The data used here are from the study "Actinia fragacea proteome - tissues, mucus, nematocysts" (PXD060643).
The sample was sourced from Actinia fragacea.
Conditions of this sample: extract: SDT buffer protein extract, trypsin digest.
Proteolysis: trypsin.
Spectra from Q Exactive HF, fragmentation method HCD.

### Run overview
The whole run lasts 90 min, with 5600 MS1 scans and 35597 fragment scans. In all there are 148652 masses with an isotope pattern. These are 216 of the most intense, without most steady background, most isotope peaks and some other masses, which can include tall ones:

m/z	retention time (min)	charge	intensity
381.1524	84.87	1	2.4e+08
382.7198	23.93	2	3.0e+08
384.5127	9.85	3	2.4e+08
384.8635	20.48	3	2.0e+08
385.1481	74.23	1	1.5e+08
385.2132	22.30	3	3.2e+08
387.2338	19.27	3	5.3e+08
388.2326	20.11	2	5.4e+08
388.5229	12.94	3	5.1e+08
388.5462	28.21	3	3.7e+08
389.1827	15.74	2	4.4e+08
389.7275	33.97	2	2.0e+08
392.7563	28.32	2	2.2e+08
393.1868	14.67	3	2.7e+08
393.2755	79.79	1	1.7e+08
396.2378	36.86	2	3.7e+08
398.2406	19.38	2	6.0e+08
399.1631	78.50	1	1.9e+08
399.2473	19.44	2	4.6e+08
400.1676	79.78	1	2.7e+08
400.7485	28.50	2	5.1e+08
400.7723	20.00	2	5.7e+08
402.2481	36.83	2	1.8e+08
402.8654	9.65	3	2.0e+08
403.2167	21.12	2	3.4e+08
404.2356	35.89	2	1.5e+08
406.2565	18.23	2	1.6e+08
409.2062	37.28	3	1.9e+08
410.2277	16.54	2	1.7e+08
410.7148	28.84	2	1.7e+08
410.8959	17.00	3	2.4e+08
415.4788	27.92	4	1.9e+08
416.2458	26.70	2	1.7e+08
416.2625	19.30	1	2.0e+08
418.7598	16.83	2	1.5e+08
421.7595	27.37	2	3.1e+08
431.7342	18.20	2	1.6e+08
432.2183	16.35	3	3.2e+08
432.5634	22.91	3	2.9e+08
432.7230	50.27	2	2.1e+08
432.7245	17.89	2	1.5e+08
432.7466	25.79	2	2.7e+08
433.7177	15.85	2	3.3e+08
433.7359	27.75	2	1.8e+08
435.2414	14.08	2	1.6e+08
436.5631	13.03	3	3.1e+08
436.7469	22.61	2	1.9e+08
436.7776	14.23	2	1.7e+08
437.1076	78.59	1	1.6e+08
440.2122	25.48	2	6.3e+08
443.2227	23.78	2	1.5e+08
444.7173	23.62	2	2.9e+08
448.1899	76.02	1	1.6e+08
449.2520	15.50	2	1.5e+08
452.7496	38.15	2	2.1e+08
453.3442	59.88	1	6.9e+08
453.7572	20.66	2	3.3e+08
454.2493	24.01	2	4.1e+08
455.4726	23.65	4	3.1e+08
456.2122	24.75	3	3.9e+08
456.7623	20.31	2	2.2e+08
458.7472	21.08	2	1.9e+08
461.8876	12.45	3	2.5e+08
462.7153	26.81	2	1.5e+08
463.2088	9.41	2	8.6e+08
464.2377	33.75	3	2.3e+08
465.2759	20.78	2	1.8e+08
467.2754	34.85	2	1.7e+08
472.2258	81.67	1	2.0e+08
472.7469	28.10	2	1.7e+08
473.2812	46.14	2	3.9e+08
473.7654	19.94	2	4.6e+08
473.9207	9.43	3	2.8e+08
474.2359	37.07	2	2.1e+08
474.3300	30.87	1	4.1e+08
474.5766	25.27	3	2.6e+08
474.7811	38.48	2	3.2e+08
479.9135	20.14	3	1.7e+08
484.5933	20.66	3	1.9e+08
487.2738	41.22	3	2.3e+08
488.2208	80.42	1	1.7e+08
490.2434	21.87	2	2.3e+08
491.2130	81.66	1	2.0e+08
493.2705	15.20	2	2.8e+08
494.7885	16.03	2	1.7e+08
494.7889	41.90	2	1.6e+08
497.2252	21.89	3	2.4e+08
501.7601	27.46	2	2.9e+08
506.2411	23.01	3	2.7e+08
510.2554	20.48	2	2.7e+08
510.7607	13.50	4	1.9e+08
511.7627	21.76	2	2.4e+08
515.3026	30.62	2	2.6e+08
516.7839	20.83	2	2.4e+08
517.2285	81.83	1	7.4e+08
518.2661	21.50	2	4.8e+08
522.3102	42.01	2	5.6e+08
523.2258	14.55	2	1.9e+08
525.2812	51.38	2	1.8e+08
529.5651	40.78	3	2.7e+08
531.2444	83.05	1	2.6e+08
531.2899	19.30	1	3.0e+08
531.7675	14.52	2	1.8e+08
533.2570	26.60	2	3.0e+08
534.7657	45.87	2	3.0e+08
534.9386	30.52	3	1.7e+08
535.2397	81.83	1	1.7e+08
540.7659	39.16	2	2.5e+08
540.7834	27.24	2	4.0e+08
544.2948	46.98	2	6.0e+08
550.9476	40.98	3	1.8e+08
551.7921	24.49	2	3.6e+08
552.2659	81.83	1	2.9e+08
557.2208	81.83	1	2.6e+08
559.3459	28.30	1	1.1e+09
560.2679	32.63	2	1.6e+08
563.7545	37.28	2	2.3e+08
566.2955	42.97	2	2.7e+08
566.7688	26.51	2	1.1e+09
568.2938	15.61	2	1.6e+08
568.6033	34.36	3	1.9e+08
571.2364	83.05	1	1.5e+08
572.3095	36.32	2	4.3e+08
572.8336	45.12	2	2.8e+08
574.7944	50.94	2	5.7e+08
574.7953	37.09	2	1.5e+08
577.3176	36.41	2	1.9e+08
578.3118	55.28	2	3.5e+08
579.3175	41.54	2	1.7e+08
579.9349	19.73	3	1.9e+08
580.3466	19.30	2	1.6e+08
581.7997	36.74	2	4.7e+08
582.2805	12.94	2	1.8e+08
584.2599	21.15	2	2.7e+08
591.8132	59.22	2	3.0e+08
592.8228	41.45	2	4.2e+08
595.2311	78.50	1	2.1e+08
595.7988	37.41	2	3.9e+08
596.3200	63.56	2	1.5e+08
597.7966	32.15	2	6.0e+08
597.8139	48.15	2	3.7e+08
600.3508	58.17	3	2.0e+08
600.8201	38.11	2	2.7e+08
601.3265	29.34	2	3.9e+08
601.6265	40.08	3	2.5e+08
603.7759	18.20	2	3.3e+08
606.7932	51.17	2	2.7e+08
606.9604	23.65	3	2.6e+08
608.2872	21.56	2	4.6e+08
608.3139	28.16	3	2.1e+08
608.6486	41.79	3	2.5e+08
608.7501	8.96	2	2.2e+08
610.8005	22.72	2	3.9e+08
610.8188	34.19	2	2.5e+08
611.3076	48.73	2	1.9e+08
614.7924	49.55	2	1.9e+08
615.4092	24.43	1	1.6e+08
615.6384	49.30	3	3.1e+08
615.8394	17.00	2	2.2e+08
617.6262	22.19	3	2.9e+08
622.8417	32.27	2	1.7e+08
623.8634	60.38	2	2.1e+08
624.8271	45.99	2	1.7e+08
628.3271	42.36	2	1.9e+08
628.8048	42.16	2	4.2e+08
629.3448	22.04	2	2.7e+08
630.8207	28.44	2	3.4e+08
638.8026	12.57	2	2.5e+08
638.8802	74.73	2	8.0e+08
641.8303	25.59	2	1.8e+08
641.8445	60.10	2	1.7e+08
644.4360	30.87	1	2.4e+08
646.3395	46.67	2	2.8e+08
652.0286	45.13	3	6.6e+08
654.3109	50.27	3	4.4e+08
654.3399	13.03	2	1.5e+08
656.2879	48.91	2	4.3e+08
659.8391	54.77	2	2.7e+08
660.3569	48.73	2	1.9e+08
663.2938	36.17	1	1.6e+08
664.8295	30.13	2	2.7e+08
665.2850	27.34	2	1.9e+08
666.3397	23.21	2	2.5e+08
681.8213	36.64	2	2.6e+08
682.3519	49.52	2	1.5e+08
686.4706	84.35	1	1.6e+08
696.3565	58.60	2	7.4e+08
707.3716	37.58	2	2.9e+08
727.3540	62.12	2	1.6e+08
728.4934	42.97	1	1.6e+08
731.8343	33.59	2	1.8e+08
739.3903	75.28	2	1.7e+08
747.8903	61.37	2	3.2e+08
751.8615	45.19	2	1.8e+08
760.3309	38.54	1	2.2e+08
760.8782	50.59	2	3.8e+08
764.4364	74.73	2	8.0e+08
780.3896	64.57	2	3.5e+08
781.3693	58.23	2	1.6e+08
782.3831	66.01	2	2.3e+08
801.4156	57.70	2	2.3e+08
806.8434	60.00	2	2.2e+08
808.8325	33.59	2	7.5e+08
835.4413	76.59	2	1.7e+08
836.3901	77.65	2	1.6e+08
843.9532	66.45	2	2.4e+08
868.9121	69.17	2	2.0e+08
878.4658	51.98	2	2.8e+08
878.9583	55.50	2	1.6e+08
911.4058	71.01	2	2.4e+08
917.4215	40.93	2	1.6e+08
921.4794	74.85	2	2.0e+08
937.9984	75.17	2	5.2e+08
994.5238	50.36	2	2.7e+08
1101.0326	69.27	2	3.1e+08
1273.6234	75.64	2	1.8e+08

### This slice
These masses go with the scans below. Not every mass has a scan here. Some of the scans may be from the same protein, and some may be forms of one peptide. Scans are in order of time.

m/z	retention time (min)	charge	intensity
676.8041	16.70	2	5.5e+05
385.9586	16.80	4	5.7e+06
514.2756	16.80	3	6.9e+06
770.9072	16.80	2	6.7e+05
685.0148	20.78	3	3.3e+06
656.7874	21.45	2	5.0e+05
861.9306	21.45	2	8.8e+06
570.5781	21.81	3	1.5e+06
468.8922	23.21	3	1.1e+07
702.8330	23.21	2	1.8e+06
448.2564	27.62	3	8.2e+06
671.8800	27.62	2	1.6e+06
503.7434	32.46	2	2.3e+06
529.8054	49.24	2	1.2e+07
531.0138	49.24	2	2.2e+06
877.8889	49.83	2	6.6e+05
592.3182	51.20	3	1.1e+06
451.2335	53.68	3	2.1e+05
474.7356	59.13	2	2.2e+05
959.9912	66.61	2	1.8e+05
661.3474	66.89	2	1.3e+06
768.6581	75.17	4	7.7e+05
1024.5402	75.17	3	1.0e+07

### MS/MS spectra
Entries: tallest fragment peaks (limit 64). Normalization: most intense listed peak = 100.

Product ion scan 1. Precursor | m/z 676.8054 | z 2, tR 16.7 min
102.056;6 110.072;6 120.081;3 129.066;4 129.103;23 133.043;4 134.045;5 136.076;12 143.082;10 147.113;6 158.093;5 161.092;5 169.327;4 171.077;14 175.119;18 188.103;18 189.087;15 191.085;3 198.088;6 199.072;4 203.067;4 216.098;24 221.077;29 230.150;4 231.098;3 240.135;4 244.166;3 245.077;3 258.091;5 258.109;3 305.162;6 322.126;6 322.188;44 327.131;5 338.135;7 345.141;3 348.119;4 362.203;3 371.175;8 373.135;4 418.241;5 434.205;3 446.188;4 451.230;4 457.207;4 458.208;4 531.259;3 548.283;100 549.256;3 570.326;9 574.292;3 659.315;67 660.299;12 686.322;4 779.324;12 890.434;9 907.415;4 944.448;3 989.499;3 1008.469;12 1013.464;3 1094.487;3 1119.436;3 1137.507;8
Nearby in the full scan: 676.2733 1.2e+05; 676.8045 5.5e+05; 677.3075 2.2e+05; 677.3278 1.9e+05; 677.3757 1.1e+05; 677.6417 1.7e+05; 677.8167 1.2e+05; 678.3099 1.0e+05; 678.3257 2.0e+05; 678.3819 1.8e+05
Annotated peaks:
y1 +D	134.045
y2 +S	221.077
y3 +T	322.126
y7	779.324
y8 +K	907.415
y9 +T	1008.469
y10 +E	1137.507
b2 +NT	216.098
b3 +E	345.141
b4 +T	446.188
b5 +K	574.292
b8 +PC(+57.02)L	944.448
y2-H2O	203.067
b2-H2O	198.088
b2-NH3	199.072
b3-H2O	327.131
b9-H2O	1013.464
a2	188.103
PC(+57.02)L internal	371.175
PC(+57.02)LS internal	458.208
imm. E	102.056
imm. C(cam)	133.043
Potential peptides:
#1 NTETKPC(+57.02)LSTSD: very high
Protein: von Willebrand factor D and EGF domain-containing protein-like (LOC116305156, A0A6P8IUZ9, Actinia tenebrosa)

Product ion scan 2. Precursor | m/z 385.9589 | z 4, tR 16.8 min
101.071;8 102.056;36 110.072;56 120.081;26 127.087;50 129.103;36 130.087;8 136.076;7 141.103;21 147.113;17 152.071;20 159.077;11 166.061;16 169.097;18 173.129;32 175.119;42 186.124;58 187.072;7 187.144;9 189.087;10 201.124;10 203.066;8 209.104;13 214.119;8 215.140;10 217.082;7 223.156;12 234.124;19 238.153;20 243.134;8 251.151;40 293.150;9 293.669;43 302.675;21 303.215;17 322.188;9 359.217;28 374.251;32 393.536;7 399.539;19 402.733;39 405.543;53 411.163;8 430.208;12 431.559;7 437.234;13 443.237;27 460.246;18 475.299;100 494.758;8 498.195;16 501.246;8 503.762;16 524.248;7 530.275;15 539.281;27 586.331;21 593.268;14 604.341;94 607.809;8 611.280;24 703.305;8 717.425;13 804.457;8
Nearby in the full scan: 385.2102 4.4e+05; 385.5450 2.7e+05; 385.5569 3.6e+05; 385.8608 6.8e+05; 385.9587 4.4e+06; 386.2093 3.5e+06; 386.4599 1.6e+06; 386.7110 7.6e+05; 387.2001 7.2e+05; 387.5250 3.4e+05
Annotated peaks:
y1 +R	175.119
y2 +K	303.215
y3 +A	374.251
y4 +T	475.299
y4(2+)	238.153
y5 +E	604.341
y5(2+)	302.675
y6 +L	717.425
y6(2+)	359.217
y7 +S	804.457
y7(2+)	402.733
y8(2+) +D	460.246
y9(2+) +S	503.762
y10(2+) +A	539.281
y11(2+) +H	607.809
y11(3+)	405.543
y12(3+) +L	443.237
b2 +NV	214.119
y5-H2O	586.331
y5-H2O(2+)	293.669
y9-H2O(2+)	494.758
y10-H2O(2+)	530.275
a2	186.124
AS internal	159.077
SL-CO internal	173.129
SL internal	201.124
SD internal	203.066
HA internal	209.104
LE-CO internal	215.140
LH-CO internal	223.156
LE internal	243.134
LH internal	251.151
LHA internal	322.188
HASD internal	411.163
imm. E	102.056
imm. H	110.072
Potential peptides:
#1 NVLHASDSLETAKR: very high
Protein: Nucleoside diphosphate kinase (LOC116296968, A0A6P8I8H1, Actinia tenebrosa)

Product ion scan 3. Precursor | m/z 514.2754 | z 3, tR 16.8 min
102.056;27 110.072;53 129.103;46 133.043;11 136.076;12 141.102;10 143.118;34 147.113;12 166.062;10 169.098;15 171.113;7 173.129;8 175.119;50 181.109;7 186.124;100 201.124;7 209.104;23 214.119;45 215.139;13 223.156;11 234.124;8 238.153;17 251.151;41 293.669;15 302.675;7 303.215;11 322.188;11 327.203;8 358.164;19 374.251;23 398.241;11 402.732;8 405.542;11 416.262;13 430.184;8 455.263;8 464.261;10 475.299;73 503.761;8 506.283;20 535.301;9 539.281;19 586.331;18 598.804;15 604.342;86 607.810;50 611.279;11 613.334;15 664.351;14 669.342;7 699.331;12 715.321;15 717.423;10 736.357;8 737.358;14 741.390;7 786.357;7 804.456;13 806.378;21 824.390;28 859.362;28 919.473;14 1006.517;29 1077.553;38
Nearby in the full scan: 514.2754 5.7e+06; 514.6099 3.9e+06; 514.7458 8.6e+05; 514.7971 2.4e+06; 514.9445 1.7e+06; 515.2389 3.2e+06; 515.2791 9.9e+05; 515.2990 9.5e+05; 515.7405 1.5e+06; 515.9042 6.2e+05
Same neutral mass as scan 2, in a different charge state and at about the same time. The peaks in common include scan 2's y5(2+), y6, y7, y7(2+), y9(2+), y10(2+), y11(2+) and y11(3+).
Annotated peaks:
y1 +R	175.119
y2 +K	303.215
y3 +A	374.251
y4 +T	475.299
y4(2+)	238.153
y5 +E	604.342
y5(2+)	302.675
y6 +L	717.423
y7 +S	804.456
y7(2+)	402.732
y9 +SD	1006.517
y9(2+)	503.761
y10 +A	1077.553
y10(2+)	539.281
y11(2+) +H	607.810
y11(3+)	405.542
y12(2+) +L	664.351
b2 +NV	214.119
b3 +L	327.203
b4 +H	464.261
b5 +A	535.301
b7 +SD	737.358
b8 +S	824.390
y5-H2O	586.331
y5-H2O(2+)	293.669
y11-H2O(2+)	598.804
b8-H2O	806.378
a2	186.124
SL-CO internal	173.129
HA-CO internal	181.109
SL internal	201.124
HA internal	209.104
LH-CO internal	223.156
LH internal	251.151
LHA internal	322.188
imm. E	102.056
imm. H	110.072
Potential peptides:
#1 NVLHASDSLETAKR: very high
Protein: Nucleoside diphosphate kinase (LOC116296968, A0A6P8I8H1, Actinia tenebrosa)

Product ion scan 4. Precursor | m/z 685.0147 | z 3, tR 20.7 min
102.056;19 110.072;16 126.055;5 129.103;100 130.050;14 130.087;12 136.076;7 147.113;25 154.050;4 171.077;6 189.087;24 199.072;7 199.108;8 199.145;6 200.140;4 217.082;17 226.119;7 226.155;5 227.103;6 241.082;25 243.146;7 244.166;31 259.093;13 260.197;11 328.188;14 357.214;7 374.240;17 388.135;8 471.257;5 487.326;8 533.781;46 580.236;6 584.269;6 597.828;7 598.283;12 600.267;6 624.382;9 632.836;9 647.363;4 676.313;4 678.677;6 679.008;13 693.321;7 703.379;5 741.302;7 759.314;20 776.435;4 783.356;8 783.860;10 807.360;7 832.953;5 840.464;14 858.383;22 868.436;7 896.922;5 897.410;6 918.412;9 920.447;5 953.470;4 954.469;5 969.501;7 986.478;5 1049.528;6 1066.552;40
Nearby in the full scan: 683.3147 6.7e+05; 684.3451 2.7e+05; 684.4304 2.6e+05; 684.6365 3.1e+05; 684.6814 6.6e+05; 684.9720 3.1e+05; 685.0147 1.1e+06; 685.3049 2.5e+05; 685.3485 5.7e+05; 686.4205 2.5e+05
Annotated peaks: none
Potential peptides: not identified

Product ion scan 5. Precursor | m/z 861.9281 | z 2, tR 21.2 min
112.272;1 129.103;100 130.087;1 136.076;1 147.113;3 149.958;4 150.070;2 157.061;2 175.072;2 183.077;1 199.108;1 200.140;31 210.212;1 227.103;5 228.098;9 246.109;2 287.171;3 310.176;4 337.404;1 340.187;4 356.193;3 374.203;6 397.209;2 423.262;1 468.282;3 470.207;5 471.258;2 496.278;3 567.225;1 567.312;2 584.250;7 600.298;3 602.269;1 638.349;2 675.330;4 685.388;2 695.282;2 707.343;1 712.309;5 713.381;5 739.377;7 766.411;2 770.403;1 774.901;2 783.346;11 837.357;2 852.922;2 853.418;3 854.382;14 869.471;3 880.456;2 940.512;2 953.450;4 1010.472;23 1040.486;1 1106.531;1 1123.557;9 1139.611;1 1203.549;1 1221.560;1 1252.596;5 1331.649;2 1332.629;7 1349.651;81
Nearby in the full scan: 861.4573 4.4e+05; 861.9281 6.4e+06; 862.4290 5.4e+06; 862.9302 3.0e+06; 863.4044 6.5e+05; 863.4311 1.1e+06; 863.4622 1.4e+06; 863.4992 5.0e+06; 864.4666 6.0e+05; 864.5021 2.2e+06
Annotated peaks:
y1 +K	147.113
y2 +Y	310.176
y3 +C(+57.02)	470.207
y4 +N	584.250
y5 +Q	712.309
y6 +A	783.346
y7 +A	854.382
y8 +V	953.450
y9 +G	1010.472
y10 +I	1123.557
y11 +E	1252.596
y12 +P	1349.651
y12(2+)	675.330
y13(2+) +K	739.377
y14(2+) +A	774.901
b2 +SS	175.072
b3 +A	246.109
b4 +K	374.203
b5 +P	471.258
b6 +E	600.298
b7 +I	713.381
b8 +G	770.403
b9 +V	869.471
b10 +A	940.512
b12 +AQ	1139.611
b14(2+) +NC(+57.02)	707.343
y1-H2O	129.103
y1-NH3	130.087
y4-NH3	567.225
y5-NH3	695.282
y7-NH3	837.357
y10-NH3	1106.531
y12-H2O	1331.649
y12-NH3	1332.629
b2-H2O	157.061
b3-H2O	228.098
b4-H2O	356.193
a7	685.388
precursor-H2O(2+)	852.922
precursor-NH3(2+)	853.418
PE-CO internal	199.108
AK internal	200.140
PE internal	227.103
SAK internal	287.171
PEI internal	340.187
PEIG internal	397.209
KPEI internal	468.282
PEIGV internal	496.278
PEIGVA internal	567.312
imm. Y	136.076
Potential peptides:
#1 SSAKPEIGVAAQNC(+57.02)YK: very high
Protein: Triosephosphate isomerase (LOC116304410, A0A6P8IS64, Actinia tenebrosa)

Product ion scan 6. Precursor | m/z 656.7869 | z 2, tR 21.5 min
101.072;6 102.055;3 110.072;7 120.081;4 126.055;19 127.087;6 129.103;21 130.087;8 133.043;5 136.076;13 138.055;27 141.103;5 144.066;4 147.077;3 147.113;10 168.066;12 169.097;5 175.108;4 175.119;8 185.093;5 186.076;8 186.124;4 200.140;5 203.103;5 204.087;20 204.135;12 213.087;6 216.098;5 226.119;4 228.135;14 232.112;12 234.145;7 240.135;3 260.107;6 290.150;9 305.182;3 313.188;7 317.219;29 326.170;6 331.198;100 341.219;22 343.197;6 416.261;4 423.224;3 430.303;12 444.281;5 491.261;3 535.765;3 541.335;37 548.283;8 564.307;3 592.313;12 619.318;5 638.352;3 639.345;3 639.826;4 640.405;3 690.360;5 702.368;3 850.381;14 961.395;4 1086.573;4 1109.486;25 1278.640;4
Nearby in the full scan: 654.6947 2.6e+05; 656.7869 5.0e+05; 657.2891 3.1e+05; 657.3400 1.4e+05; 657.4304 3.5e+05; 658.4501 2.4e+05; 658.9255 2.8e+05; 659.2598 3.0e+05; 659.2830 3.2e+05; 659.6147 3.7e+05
Annotated peaks:
y1 +K	147.113
y2 +G	204.135
y3 +T	305.182
y4 +W	491.261
y5 +G	548.283
y6 +A	619.318
y7 +A	690.360
y8 +C(+57.02)	850.381
b2 +C(+57.02)V	260.107
y1-H2O	129.103
y1-NH3	130.087
y2-H2O	186.124
a1	133.043
a2	232.112
HexNAc fragment	138.055
HexNAc fragment	144.066
HexNAc-2H2O	168.066
HexNAc-H2O	186.076
HexNAc	204.087
Y0	1109.486
Potential peptides:
#1 C(+57.02)VC(+57.02)AAGWT(+203.08)GK: high
Protein: Fibrillin-2-like (LOC116301284, A0A6P8IHD2, Actinia tenebrosa)

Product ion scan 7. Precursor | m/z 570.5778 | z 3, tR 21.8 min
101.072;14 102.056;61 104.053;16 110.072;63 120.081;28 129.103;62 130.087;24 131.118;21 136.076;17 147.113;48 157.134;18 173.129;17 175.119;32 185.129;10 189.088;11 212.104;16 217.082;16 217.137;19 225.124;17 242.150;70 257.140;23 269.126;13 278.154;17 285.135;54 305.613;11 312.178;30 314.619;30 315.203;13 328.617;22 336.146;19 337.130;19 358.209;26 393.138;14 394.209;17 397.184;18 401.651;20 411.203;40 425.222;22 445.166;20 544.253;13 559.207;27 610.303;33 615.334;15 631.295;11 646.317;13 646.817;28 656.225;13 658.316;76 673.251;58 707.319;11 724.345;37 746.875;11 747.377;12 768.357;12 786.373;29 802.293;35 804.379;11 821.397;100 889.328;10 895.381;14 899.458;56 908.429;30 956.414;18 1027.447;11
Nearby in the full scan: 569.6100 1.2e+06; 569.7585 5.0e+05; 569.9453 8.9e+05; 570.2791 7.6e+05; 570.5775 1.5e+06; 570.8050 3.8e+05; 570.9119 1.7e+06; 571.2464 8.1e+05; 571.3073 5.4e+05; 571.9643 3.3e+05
Annotated peaks:
y1 +K	147.113
y2 +M	278.154
y3 +F	425.222
y5 +GQ	610.303
y6 +N	724.345
y7 +P	821.397
y7(2+)	411.203
y8 +S	908.429
b2 +HF	285.135
b3 +C(+57.02)	445.166
b4 +N	559.207
b5 +N	673.251
b5(2+)	337.130
b6 +E	802.293
b6(2+)	401.651
b7 +S	889.328
y1-H2O	129.103
y1-NH3	130.087
y6-NH3	707.319
y7-NH3	804.379
b5-NH3	656.225
b5-NH3(2+)	328.617
b6-NH3(2+)	393.138
a2	257.140
ES-CO internal	189.088
PN internal	212.104
ES internal	217.082
PNG internal	269.126
PNGQ internal	397.184
PNGQF internal	544.253
imm. Q	101.072
imm. E	102.056
imm. M	104.053
imm. H	110.072
imm. F	120.081
Potential peptides:
#1 HFC(+57.02)NNESPNGQFMK: moderate

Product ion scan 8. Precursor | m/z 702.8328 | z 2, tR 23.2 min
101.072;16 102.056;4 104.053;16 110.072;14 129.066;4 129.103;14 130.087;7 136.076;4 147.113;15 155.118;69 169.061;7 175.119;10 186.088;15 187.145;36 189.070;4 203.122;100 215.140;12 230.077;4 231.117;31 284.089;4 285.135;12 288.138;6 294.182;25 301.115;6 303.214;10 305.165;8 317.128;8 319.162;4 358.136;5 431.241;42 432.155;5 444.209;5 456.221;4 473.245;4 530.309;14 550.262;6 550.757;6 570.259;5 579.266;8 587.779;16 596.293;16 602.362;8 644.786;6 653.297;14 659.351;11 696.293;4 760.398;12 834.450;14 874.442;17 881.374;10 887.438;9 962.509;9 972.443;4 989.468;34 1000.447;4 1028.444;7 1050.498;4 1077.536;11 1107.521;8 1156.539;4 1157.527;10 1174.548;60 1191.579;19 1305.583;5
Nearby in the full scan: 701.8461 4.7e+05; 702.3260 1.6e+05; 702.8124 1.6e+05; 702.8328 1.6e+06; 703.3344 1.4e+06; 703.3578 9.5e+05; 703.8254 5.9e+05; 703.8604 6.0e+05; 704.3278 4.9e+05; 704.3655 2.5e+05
Annotated peaks:
y1 +K	147.113
y2 +F	294.182
y3 +H	431.241
y4 +V	530.309
y5 +E	659.351
y6 +T	760.398
y7 +N	874.442
y8 +D	989.468
y10 +GQ	1174.548
y10(2+)	587.779
y11 +M	1305.583
y11(2+)	653.297
b2 +VM	231.117
b3 +G	288.138
y1-H2O	129.103
y1-NH3	130.087
y8-NH3	972.443
y9-H2O(2+)	550.262
y9-NH3(2+)	550.757
y10-H2O	1156.539
y10-NH3	1157.527
y10-NH3(2+)	579.266
y11-NH3(2+)	644.786
a2	203.122
GQ internal	186.088
MG internal	189.070
DN internal	230.077
HF internal	285.135
GQD internal	301.115
MGQ internal	317.128
QDN internal	358.136
MGQD internal	432.155
NTEV internal	444.209
imm. Q	101.072
imm. E	102.056
imm. M	104.053
imm. H	110.072
Potential peptides:
#1 VMGQDNTEVHFK: very high
Protein: Small ubiquitin-related modifier (LOC116302933, A0A6P8IMG7, Actinia tenebrosa)

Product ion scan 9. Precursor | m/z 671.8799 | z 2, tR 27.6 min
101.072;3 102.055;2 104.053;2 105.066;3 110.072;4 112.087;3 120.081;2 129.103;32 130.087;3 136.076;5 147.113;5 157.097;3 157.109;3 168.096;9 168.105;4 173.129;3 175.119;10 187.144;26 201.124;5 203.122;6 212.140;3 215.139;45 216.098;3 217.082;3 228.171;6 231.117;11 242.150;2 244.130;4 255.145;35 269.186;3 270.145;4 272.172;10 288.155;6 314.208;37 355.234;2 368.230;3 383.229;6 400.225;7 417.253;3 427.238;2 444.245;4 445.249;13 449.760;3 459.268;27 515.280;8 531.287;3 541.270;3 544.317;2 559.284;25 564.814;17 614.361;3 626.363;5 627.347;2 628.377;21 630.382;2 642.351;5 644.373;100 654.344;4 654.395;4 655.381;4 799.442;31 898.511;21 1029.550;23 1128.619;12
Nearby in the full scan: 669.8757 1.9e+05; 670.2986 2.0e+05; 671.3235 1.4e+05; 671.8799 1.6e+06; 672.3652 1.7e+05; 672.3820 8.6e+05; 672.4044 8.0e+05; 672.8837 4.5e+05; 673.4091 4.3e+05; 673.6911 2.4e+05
Annotated peaks:
y1 +R	175.119
y4 +GVQ	459.268
y7 +KPD	799.442
y7(2+)	400.225
y8 +V	898.511
y8(2+)	449.760
y9 +M	1029.550
y9(2+)	515.280
y10 +V	1128.619
y10(2+)	564.814
b2 +TL	215.139
b3 +V	314.208
b4 +M	445.249
b5 +V	544.317
y1-H2O	157.109
b4-H2O	427.238
b6-H2O	654.395
b6-NH3	655.381
a2	187.144
a4	417.253
GV-CO internal	129.103
GV internal	157.097
VM-CO internal	203.122
VK internal	228.171
VM internal	231.117
imm. Q	101.072
imm. M	104.053
imm. R-NH3	112.087
Potential peptides:
#1 TLVMVKPDGVQR: very high
Protein: Nucleoside diphosphate kinase (LOC116296968, A0A6P8I8H1, Actinia tenebrosa)

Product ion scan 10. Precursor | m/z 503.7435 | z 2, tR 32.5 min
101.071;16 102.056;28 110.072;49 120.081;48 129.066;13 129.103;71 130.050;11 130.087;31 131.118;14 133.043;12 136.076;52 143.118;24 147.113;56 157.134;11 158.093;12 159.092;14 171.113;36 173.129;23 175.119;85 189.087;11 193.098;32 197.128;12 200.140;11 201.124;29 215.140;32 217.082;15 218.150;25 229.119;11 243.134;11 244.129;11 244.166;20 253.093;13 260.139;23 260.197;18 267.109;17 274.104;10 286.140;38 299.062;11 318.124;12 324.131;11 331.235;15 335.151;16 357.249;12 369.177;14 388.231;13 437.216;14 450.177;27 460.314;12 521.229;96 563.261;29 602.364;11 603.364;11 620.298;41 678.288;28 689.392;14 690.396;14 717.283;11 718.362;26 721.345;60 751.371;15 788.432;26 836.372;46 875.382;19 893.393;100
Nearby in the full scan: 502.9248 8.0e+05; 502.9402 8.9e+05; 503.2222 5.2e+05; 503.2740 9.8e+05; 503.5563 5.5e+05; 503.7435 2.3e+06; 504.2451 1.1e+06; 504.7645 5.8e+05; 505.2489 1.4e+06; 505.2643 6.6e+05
Annotated peaks:
y1 +R	175.119
y2 +C(+57.02)	335.151
y3 +W	521.229
y4 +V	620.298
y5 +T	721.345
y6 +D	836.372
y7 +G	893.393
b2 +LG	171.113
b3 +D	286.140
y1-NH3	158.093
y2-NH3	318.124
y7-H2O	875.382
b4-H2O	369.177
a2	143.118
GDT internal	274.104
imm. C(cam)	133.043
imm. W	159.092
Potential peptides:
#1 LGDTVWC(+57.02)R: very high
Protein: von Willebrand factor D and EGF domain-containing protein-like (LOC116305156, A0A6P8IUZ9, Actinia tenebrosa)
Further peaks fit a co-eluting peptide: AIHDPANVSTLVNR/3 at m/z 502.94, with y3 388.231, b4 437.216, y5 602.364, y6 689.392

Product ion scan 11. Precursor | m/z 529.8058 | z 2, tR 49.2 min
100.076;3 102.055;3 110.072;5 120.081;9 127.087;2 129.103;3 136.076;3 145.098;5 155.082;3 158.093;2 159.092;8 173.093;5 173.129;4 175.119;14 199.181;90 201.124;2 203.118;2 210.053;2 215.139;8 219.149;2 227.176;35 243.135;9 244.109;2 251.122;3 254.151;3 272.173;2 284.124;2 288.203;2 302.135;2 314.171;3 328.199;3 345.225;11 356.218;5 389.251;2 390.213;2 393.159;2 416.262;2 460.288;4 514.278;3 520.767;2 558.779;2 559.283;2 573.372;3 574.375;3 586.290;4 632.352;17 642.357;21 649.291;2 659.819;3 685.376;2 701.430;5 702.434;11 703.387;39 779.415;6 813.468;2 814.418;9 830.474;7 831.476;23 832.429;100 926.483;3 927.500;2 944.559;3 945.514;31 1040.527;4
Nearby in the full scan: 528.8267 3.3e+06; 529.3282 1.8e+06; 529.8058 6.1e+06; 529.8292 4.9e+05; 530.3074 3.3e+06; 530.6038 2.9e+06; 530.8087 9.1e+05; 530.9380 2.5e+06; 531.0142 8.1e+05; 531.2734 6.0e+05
Annotated peaks: none
Potential peptides: unassigned

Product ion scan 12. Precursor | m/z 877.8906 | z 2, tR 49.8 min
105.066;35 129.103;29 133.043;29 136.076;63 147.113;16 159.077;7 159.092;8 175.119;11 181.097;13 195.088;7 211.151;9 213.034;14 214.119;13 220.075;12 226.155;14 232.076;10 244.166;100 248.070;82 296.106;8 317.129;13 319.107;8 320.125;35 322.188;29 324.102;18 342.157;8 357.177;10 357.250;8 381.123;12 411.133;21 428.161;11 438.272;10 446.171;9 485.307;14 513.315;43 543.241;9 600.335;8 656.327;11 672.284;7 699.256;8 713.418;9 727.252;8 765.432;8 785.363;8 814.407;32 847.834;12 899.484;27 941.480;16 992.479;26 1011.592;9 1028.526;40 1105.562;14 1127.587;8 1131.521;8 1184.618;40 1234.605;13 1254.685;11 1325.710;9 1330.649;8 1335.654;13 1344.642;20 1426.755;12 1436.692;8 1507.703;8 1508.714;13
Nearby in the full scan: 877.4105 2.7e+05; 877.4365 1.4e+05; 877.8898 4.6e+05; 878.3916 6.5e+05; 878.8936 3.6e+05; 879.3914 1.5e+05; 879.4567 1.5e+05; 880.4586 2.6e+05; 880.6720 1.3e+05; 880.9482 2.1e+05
Annotated peaks:
y1 +K	147.113
y2 +P	244.166
y3 +I	357.250
y4 +Q	485.307
y5 +N(+0.98)	600.335
y6 +L	713.418
y8 +GE	899.484
y9 +E	1028.526
y10 +V	1127.587
y11 +G	1184.618
y12 +C(+57.02)	1344.642
y13 +Y	1507.703
b2 +SC(+57.02)	248.070
b3 +Y	411.133
b6 +C(+57.02)GV	727.252
y1-H2O	129.103
y2-H2O	226.155
a2	220.075
a6	699.256
C(+57.02)Y-CO internal	296.106
C(+57.02)GV internal	317.129
C(+57.02)Y internal	324.102
LN(+0.98)Q internal	357.177
YC(+57.02)G internal	381.123
C(+57.02)GVE internal	446.171
imm. C(cam)	133.043
imm. Y	136.076
y13 isotope	1508.714
Potential peptides:
#1 SC(+57.02)YC(+57.02)GVEGELN(+0.98)QIPK: very high
Protein: von Willebrand factor D and EGF domain-containing protein-like (LOC116305156, A0A6P8IUZ9, Actinia tenebrosa)

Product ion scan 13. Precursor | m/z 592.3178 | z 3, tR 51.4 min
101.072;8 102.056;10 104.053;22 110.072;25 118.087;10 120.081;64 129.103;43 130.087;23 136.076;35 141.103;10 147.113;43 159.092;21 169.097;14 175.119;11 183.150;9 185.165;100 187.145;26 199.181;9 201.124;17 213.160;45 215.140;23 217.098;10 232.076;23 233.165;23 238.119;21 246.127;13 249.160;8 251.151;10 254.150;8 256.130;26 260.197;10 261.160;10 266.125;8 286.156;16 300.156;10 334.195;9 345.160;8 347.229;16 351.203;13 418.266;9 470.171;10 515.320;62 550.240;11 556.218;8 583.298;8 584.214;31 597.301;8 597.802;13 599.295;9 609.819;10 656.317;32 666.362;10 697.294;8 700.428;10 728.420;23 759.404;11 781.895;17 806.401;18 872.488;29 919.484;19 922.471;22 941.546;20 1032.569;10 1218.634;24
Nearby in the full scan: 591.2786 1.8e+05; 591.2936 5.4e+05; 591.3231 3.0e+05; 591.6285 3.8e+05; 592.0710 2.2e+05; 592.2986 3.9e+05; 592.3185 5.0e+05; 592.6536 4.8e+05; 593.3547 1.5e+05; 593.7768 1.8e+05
Annotated peaks:
y1 +K	147.113
y7	806.401
y8 +L	919.484
y9 +L	1032.569
y11 +GE	1218.634
y11(2+)	609.819
y12(2+) +I	666.362
y14(2+) +AC(+57.02)	781.895
b2 +VI	213.160
y1-H2O	129.103
y1-NH3	130.087
a2	185.165
IGE internal	300.156
IAC(+57.02) internal	345.160
imm. E	102.056
Potential peptides:
#1 VIAC(+57.02)IGELLSERETGK: high
Protein: Triosephosphate isomerase (LOC116304410, A0A6P8IS64, Actinia tenebrosa)

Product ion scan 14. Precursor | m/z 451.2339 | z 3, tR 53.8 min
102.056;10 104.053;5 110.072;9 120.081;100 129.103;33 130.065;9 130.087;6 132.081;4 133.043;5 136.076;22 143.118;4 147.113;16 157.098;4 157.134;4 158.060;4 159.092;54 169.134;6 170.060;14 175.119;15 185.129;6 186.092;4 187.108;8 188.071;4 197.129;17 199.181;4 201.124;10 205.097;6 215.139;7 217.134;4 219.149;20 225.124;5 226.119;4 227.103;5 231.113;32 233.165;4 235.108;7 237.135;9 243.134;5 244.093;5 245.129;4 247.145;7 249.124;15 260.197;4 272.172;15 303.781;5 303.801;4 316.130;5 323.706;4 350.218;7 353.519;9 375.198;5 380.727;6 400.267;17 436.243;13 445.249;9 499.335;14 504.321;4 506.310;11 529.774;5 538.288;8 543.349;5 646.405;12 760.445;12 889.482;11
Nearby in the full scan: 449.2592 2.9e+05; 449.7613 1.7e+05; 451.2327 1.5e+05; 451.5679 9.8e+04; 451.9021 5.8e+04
Annotated peaks:
y1 +R	175.119
y2 +P	272.172
y3 +K	400.267
y4 +V	499.335
y5 +F	646.405
y5(2+)	323.706
y6 +N	760.445
y6(2+)	380.727
y7 +E	889.482
y7(2+)	445.249
y8(2+) +W	538.288
y7-H2O(2+)	436.243
y8-NH3(2+)	529.774
a1	102.056
a2	249.124
FV-CO internal	219.149
EN internal	244.093
FV internal	247.145
WE internal	316.130
imm. F	120.081
imm. W	159.092
Potential peptides:
#1 EFWENFVKPR: very high
Protein: Uncharacterized protein LOC116288376 (LOC116288376, A0A6P8H6N2, Actinia tenebrosa)

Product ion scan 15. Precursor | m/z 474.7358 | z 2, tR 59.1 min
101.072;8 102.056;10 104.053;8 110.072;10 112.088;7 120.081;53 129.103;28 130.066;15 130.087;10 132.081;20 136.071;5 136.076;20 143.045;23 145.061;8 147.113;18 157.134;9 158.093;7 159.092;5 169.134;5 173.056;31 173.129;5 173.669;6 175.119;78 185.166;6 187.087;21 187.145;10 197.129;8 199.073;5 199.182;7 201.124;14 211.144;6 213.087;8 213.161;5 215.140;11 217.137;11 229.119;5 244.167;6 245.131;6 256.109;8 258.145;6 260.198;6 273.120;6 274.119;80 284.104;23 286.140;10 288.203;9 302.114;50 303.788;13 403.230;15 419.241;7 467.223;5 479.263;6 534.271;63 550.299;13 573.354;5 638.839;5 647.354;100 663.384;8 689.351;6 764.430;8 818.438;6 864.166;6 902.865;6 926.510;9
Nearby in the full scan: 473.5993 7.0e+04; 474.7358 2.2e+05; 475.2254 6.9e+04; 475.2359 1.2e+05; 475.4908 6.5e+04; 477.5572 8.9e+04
Annotated peaks:
y1 +R	175.119
y3 +ID	403.230
y4 +M	534.271
y5 +L	647.354
b2 +DW	302.114
y1-NH3	158.093
y2-NH3	273.120
b2-H2O	284.104
a2	274.119
ID-CO internal	201.124
LM-CO internal	217.137
ID internal	229.119
LM internal	245.131
imm. M	104.053
imm. R-NH3	112.088
imm. W	159.092
Potential peptides:
#1 DWLMIDR: moderate
Protein: Uncharacterized protein LOC116288376 (LOC116288376, A0A6P8H6N2, Actinia tenebrosa), if the peptide is right

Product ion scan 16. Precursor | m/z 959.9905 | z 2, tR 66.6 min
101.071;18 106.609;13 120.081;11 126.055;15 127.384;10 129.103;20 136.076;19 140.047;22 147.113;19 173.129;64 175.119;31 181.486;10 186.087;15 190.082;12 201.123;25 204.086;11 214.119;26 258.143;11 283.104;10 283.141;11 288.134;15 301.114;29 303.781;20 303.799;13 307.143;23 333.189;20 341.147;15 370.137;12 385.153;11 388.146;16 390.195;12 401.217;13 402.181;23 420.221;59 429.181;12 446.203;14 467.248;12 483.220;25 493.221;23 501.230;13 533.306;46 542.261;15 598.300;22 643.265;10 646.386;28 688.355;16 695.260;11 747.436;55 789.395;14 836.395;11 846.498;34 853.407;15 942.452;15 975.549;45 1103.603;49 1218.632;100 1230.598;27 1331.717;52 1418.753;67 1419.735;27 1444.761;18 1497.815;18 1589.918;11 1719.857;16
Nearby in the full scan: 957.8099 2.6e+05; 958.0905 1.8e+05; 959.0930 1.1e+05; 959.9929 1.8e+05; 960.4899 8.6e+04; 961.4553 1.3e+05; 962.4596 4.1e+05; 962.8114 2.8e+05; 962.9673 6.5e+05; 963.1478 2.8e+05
Annotated peaks:
y1 +R	175.119
y3 +GT	333.189
y4 +S	420.221
y5 +L	533.306
y6 +L	646.386
y7 +T	747.436
y8 +V	846.498
y9 +E	975.549
y10 +Q	1103.603
y11 +D	1218.632
y12 +L	1331.717
y13 +S	1418.753
b2 +SI	201.123
b5 +N(+0.98)GQ	501.230
b5-H2O	483.220
a2	173.129
GQ internal	186.087
LSG internal	258.143
N(+0.98)GQ internal	301.114
N(+0.98)GQS internal	388.146
imm. Q	101.071
Potential peptides:
#1 SIN(+0.98)GQSLDQEVTLLSGTR: high
Protein: von Willebrand factor D and EGF domain-containing protein-like (LOC116305156, A0A6P8IUZ9, Actinia tenebrosa)

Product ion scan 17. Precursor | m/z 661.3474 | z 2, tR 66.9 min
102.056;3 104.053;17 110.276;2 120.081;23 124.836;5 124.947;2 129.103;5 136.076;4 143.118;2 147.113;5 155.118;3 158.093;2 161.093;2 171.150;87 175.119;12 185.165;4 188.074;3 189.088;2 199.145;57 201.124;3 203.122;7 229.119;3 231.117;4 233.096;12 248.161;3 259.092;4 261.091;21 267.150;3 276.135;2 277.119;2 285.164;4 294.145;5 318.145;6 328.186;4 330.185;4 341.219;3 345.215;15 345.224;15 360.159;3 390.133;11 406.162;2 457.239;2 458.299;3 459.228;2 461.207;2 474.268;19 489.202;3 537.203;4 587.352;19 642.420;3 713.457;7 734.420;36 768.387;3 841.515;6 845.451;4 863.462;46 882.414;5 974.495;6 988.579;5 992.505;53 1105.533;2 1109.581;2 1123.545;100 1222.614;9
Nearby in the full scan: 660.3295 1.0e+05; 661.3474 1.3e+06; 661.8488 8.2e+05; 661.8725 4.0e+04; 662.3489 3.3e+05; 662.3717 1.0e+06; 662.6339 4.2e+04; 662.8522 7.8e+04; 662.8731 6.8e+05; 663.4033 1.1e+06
Annotated peaks:
y1 +R	175.119
y3 +GL	345.224
y4 +E	474.268
y5 +I	587.352
y6 +F	734.420
y7 +E	863.462
y8 +E	992.505
y9 +M	1123.545
y10 +V	1222.614
b2 +VV	199.145
b3 +M	330.185
b4 +E	459.228
y1-NH3	158.093
y4-NH3	457.239
y7-H2O	845.451
y8-H2O	974.495
y9-H2O	1105.533
a2	171.150
VM-CO internal	203.122
VM internal	231.117
ME-CO internal	233.096
EE internal	259.092
ME internal	261.091
EF internal	277.119
VME internal	360.159
MEE internal	390.133
EEF internal	406.162
VMEE internal	489.202
MEEF internal	537.203
imm. E	102.056
imm. M	104.053
imm. F	120.081
Potential peptides:
#1 VVMEEFIEGLR: very high
Protein: Myosin light chain 3, skeletal muscle isoform-like (LOC116306322, A0A6P8IYH4, Actinia tenebrosa)

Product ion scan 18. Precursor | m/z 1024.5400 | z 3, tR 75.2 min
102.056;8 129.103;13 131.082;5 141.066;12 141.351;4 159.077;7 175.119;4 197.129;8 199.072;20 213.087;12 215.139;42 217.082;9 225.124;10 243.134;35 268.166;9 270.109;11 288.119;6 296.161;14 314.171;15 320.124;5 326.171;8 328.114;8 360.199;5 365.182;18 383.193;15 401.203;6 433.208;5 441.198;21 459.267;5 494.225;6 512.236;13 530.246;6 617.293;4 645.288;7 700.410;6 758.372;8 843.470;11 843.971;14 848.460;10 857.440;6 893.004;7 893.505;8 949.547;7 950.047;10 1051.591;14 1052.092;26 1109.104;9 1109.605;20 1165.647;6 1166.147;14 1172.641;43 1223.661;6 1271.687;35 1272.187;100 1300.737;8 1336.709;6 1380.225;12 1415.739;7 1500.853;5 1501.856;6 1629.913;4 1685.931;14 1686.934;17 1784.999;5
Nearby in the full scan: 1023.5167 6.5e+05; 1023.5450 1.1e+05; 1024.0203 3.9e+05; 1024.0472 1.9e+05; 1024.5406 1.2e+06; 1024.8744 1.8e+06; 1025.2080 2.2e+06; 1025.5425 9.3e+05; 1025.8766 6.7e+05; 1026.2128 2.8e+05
Annotated peaks:
y1 +R	175.119
y3 +NA	360.199
y4 +V	459.267
y6 +QI	700.410
y10	1172.641
y11 +K	1300.737
y13 +SL	1500.853
y16 +GGA	1685.931
y16(2+)	843.470
y17 +V	1784.999
y17(2+)	893.004
y18(2+) +L	949.547
y20(2+) +GF	1051.591
y21(2+) +D	1109.104
y22(2+) +I	1165.647
y24(2+) +PD	1271.687
b2 +EL	243.134
b3 +A	314.171
b4 +S	401.203
b5 +E	530.246
b2-H2O	225.124
b3-H2O	296.161
b4-H2O	383.193
b5-H2O	512.236
a1	102.056
a2	215.139
AS-CO internal	131.082
AS-H2O internal	141.066
AS internal	159.077
SE-H2O internal	199.072
PD internal	213.087
SE internal	217.082
ASE-H2O internal	270.109
ASE internal	288.119
DGF internal	320.124
PDI internal	326.171
IDGF internal	433.208
PDID internal	441.198
PDIDGF internal	645.288
y16(2+) isotope	843.971
y17(2+) isotope	893.505
y18(2+) isotope	950.047
y20(2+) isotope	1052.092
y21(2+) isotope	1109.605
y22(2+) isotope	1166.147
y24(2+) isotope	1272.187
y13 isotope	1501.856
y16 isotope	1686.934
Potential peptides:
#1 ELASEPDIDGFLVGGASLKPEFVQIVNAR: very high
Protein: Triosephosphate isomerase (LOC116304410, A0A6P8IS64, Actinia tenebrosa)

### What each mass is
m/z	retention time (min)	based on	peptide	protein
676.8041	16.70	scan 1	NTETKPC(+57.02)LSTSD	von Willebrand factor D and EGF domain-containing protein-like (A0A6P8IUZ9)
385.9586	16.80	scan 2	NVLHASDSLETAKR	Nucleoside diphosphate kinase (A0A6P8I8H1)
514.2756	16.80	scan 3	NVLHASDSLETAKR	Nucleoside diphosphate kinase (A0A6P8I8H1)
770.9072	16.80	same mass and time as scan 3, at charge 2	NVLHASDSLETAKR	Nucleoside diphosphate kinase (A0A6P8I8H1)
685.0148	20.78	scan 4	unassigned	-
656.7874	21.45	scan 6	C(+57.02)VC(+57.02)AAGWT(+203.08)GK	Fibrillin-2-like (A0A6P8IHD2)
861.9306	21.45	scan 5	SSAKPEIGVAAQNC(+57.02)YK	Triosephosphate isomerase (A0A6P8IS64)
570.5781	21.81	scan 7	HFC(+57.02)NNESPNGQFMK (uncertain)	-
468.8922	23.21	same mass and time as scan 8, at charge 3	VMGQDNTEVHFK	Small ubiquitin-related modifier (A0A6P8IMG7)
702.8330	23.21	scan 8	VMGQDNTEVHFK	Small ubiquitin-related modifier (A0A6P8IMG7)
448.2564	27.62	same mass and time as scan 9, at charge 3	TLVMVKPDGVQR	Nucleoside diphosphate kinase (A0A6P8I8H1)
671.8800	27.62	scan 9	TLVMVKPDGVQR	Nucleoside diphosphate kinase (A0A6P8I8H1)
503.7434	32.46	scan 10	LGDTVWC(+57.02)R	von Willebrand factor D and EGF domain-containing protein-like (A0A6P8IUZ9)
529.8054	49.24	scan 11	unassigned	-
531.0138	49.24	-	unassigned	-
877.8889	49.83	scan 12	SC(+57.02)YC(+57.02)GVEGELN(+0.98)QIPK	von Willebrand factor D and EGF domain-containing protein-like (A0A6P8IUZ9)
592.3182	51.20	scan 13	VIAC(+57.02)IGELLSERETGK	Triosephosphate isomerase (A0A6P8IS64)
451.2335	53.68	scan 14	EFWENFVKPR	Uncharacterized protein LOC116288376 (A0A6P8H6N2)
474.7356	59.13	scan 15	DWLMIDR (uncertain)	Uncharacterized protein LOC116288376 (A0A6P8H6N2), if the peptide is right
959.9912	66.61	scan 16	SIN(+0.98)GQSLDQEVTLLSGTR	von Willebrand factor D and EGF domain-containing protein-like (A0A6P8IUZ9)
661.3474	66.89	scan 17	VVMEEFIEGLR	Myosin light chain 3, skeletal muscle isoform-like (A0A6P8IYH4)
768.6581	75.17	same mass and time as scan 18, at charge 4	ELASEPDIDGFLVGGASLKPEFVQIVNAR	Triosephosphate isomerase (A0A6P8IS64)
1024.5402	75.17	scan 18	ELASEPDIDGFLVGGASLKPEFVQIVNAR	Triosephosphate isomerase (A0A6P8IS64)

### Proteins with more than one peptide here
- Scans 1, 10, 12 and 16: 4 peptides of von Willebrand factor D and EGF domain-containing protein-like (LOC116305156, A0A6P8IUZ9, Actinia tenebrosa). These scans cover residues 172-179, 329-340, 432-449 and 537-551 of its 1268 residues.
- Scans 2, 3 and 9: 2 peptides of Nucleoside diphosphate kinase (LOC116296968, A0A6P8I8H1, Actinia tenebrosa). These scans cover residues 8-19 and 116-129 of its 151 residues.
- Scans 5, 13 and 18: 3 peptides of Triosephosphate isomerase (LOC116304410, A0A6P8IS64, Actinia tenebrosa). These scans cover residues 52-67, 122-137 and 218-246 of its 247 residues.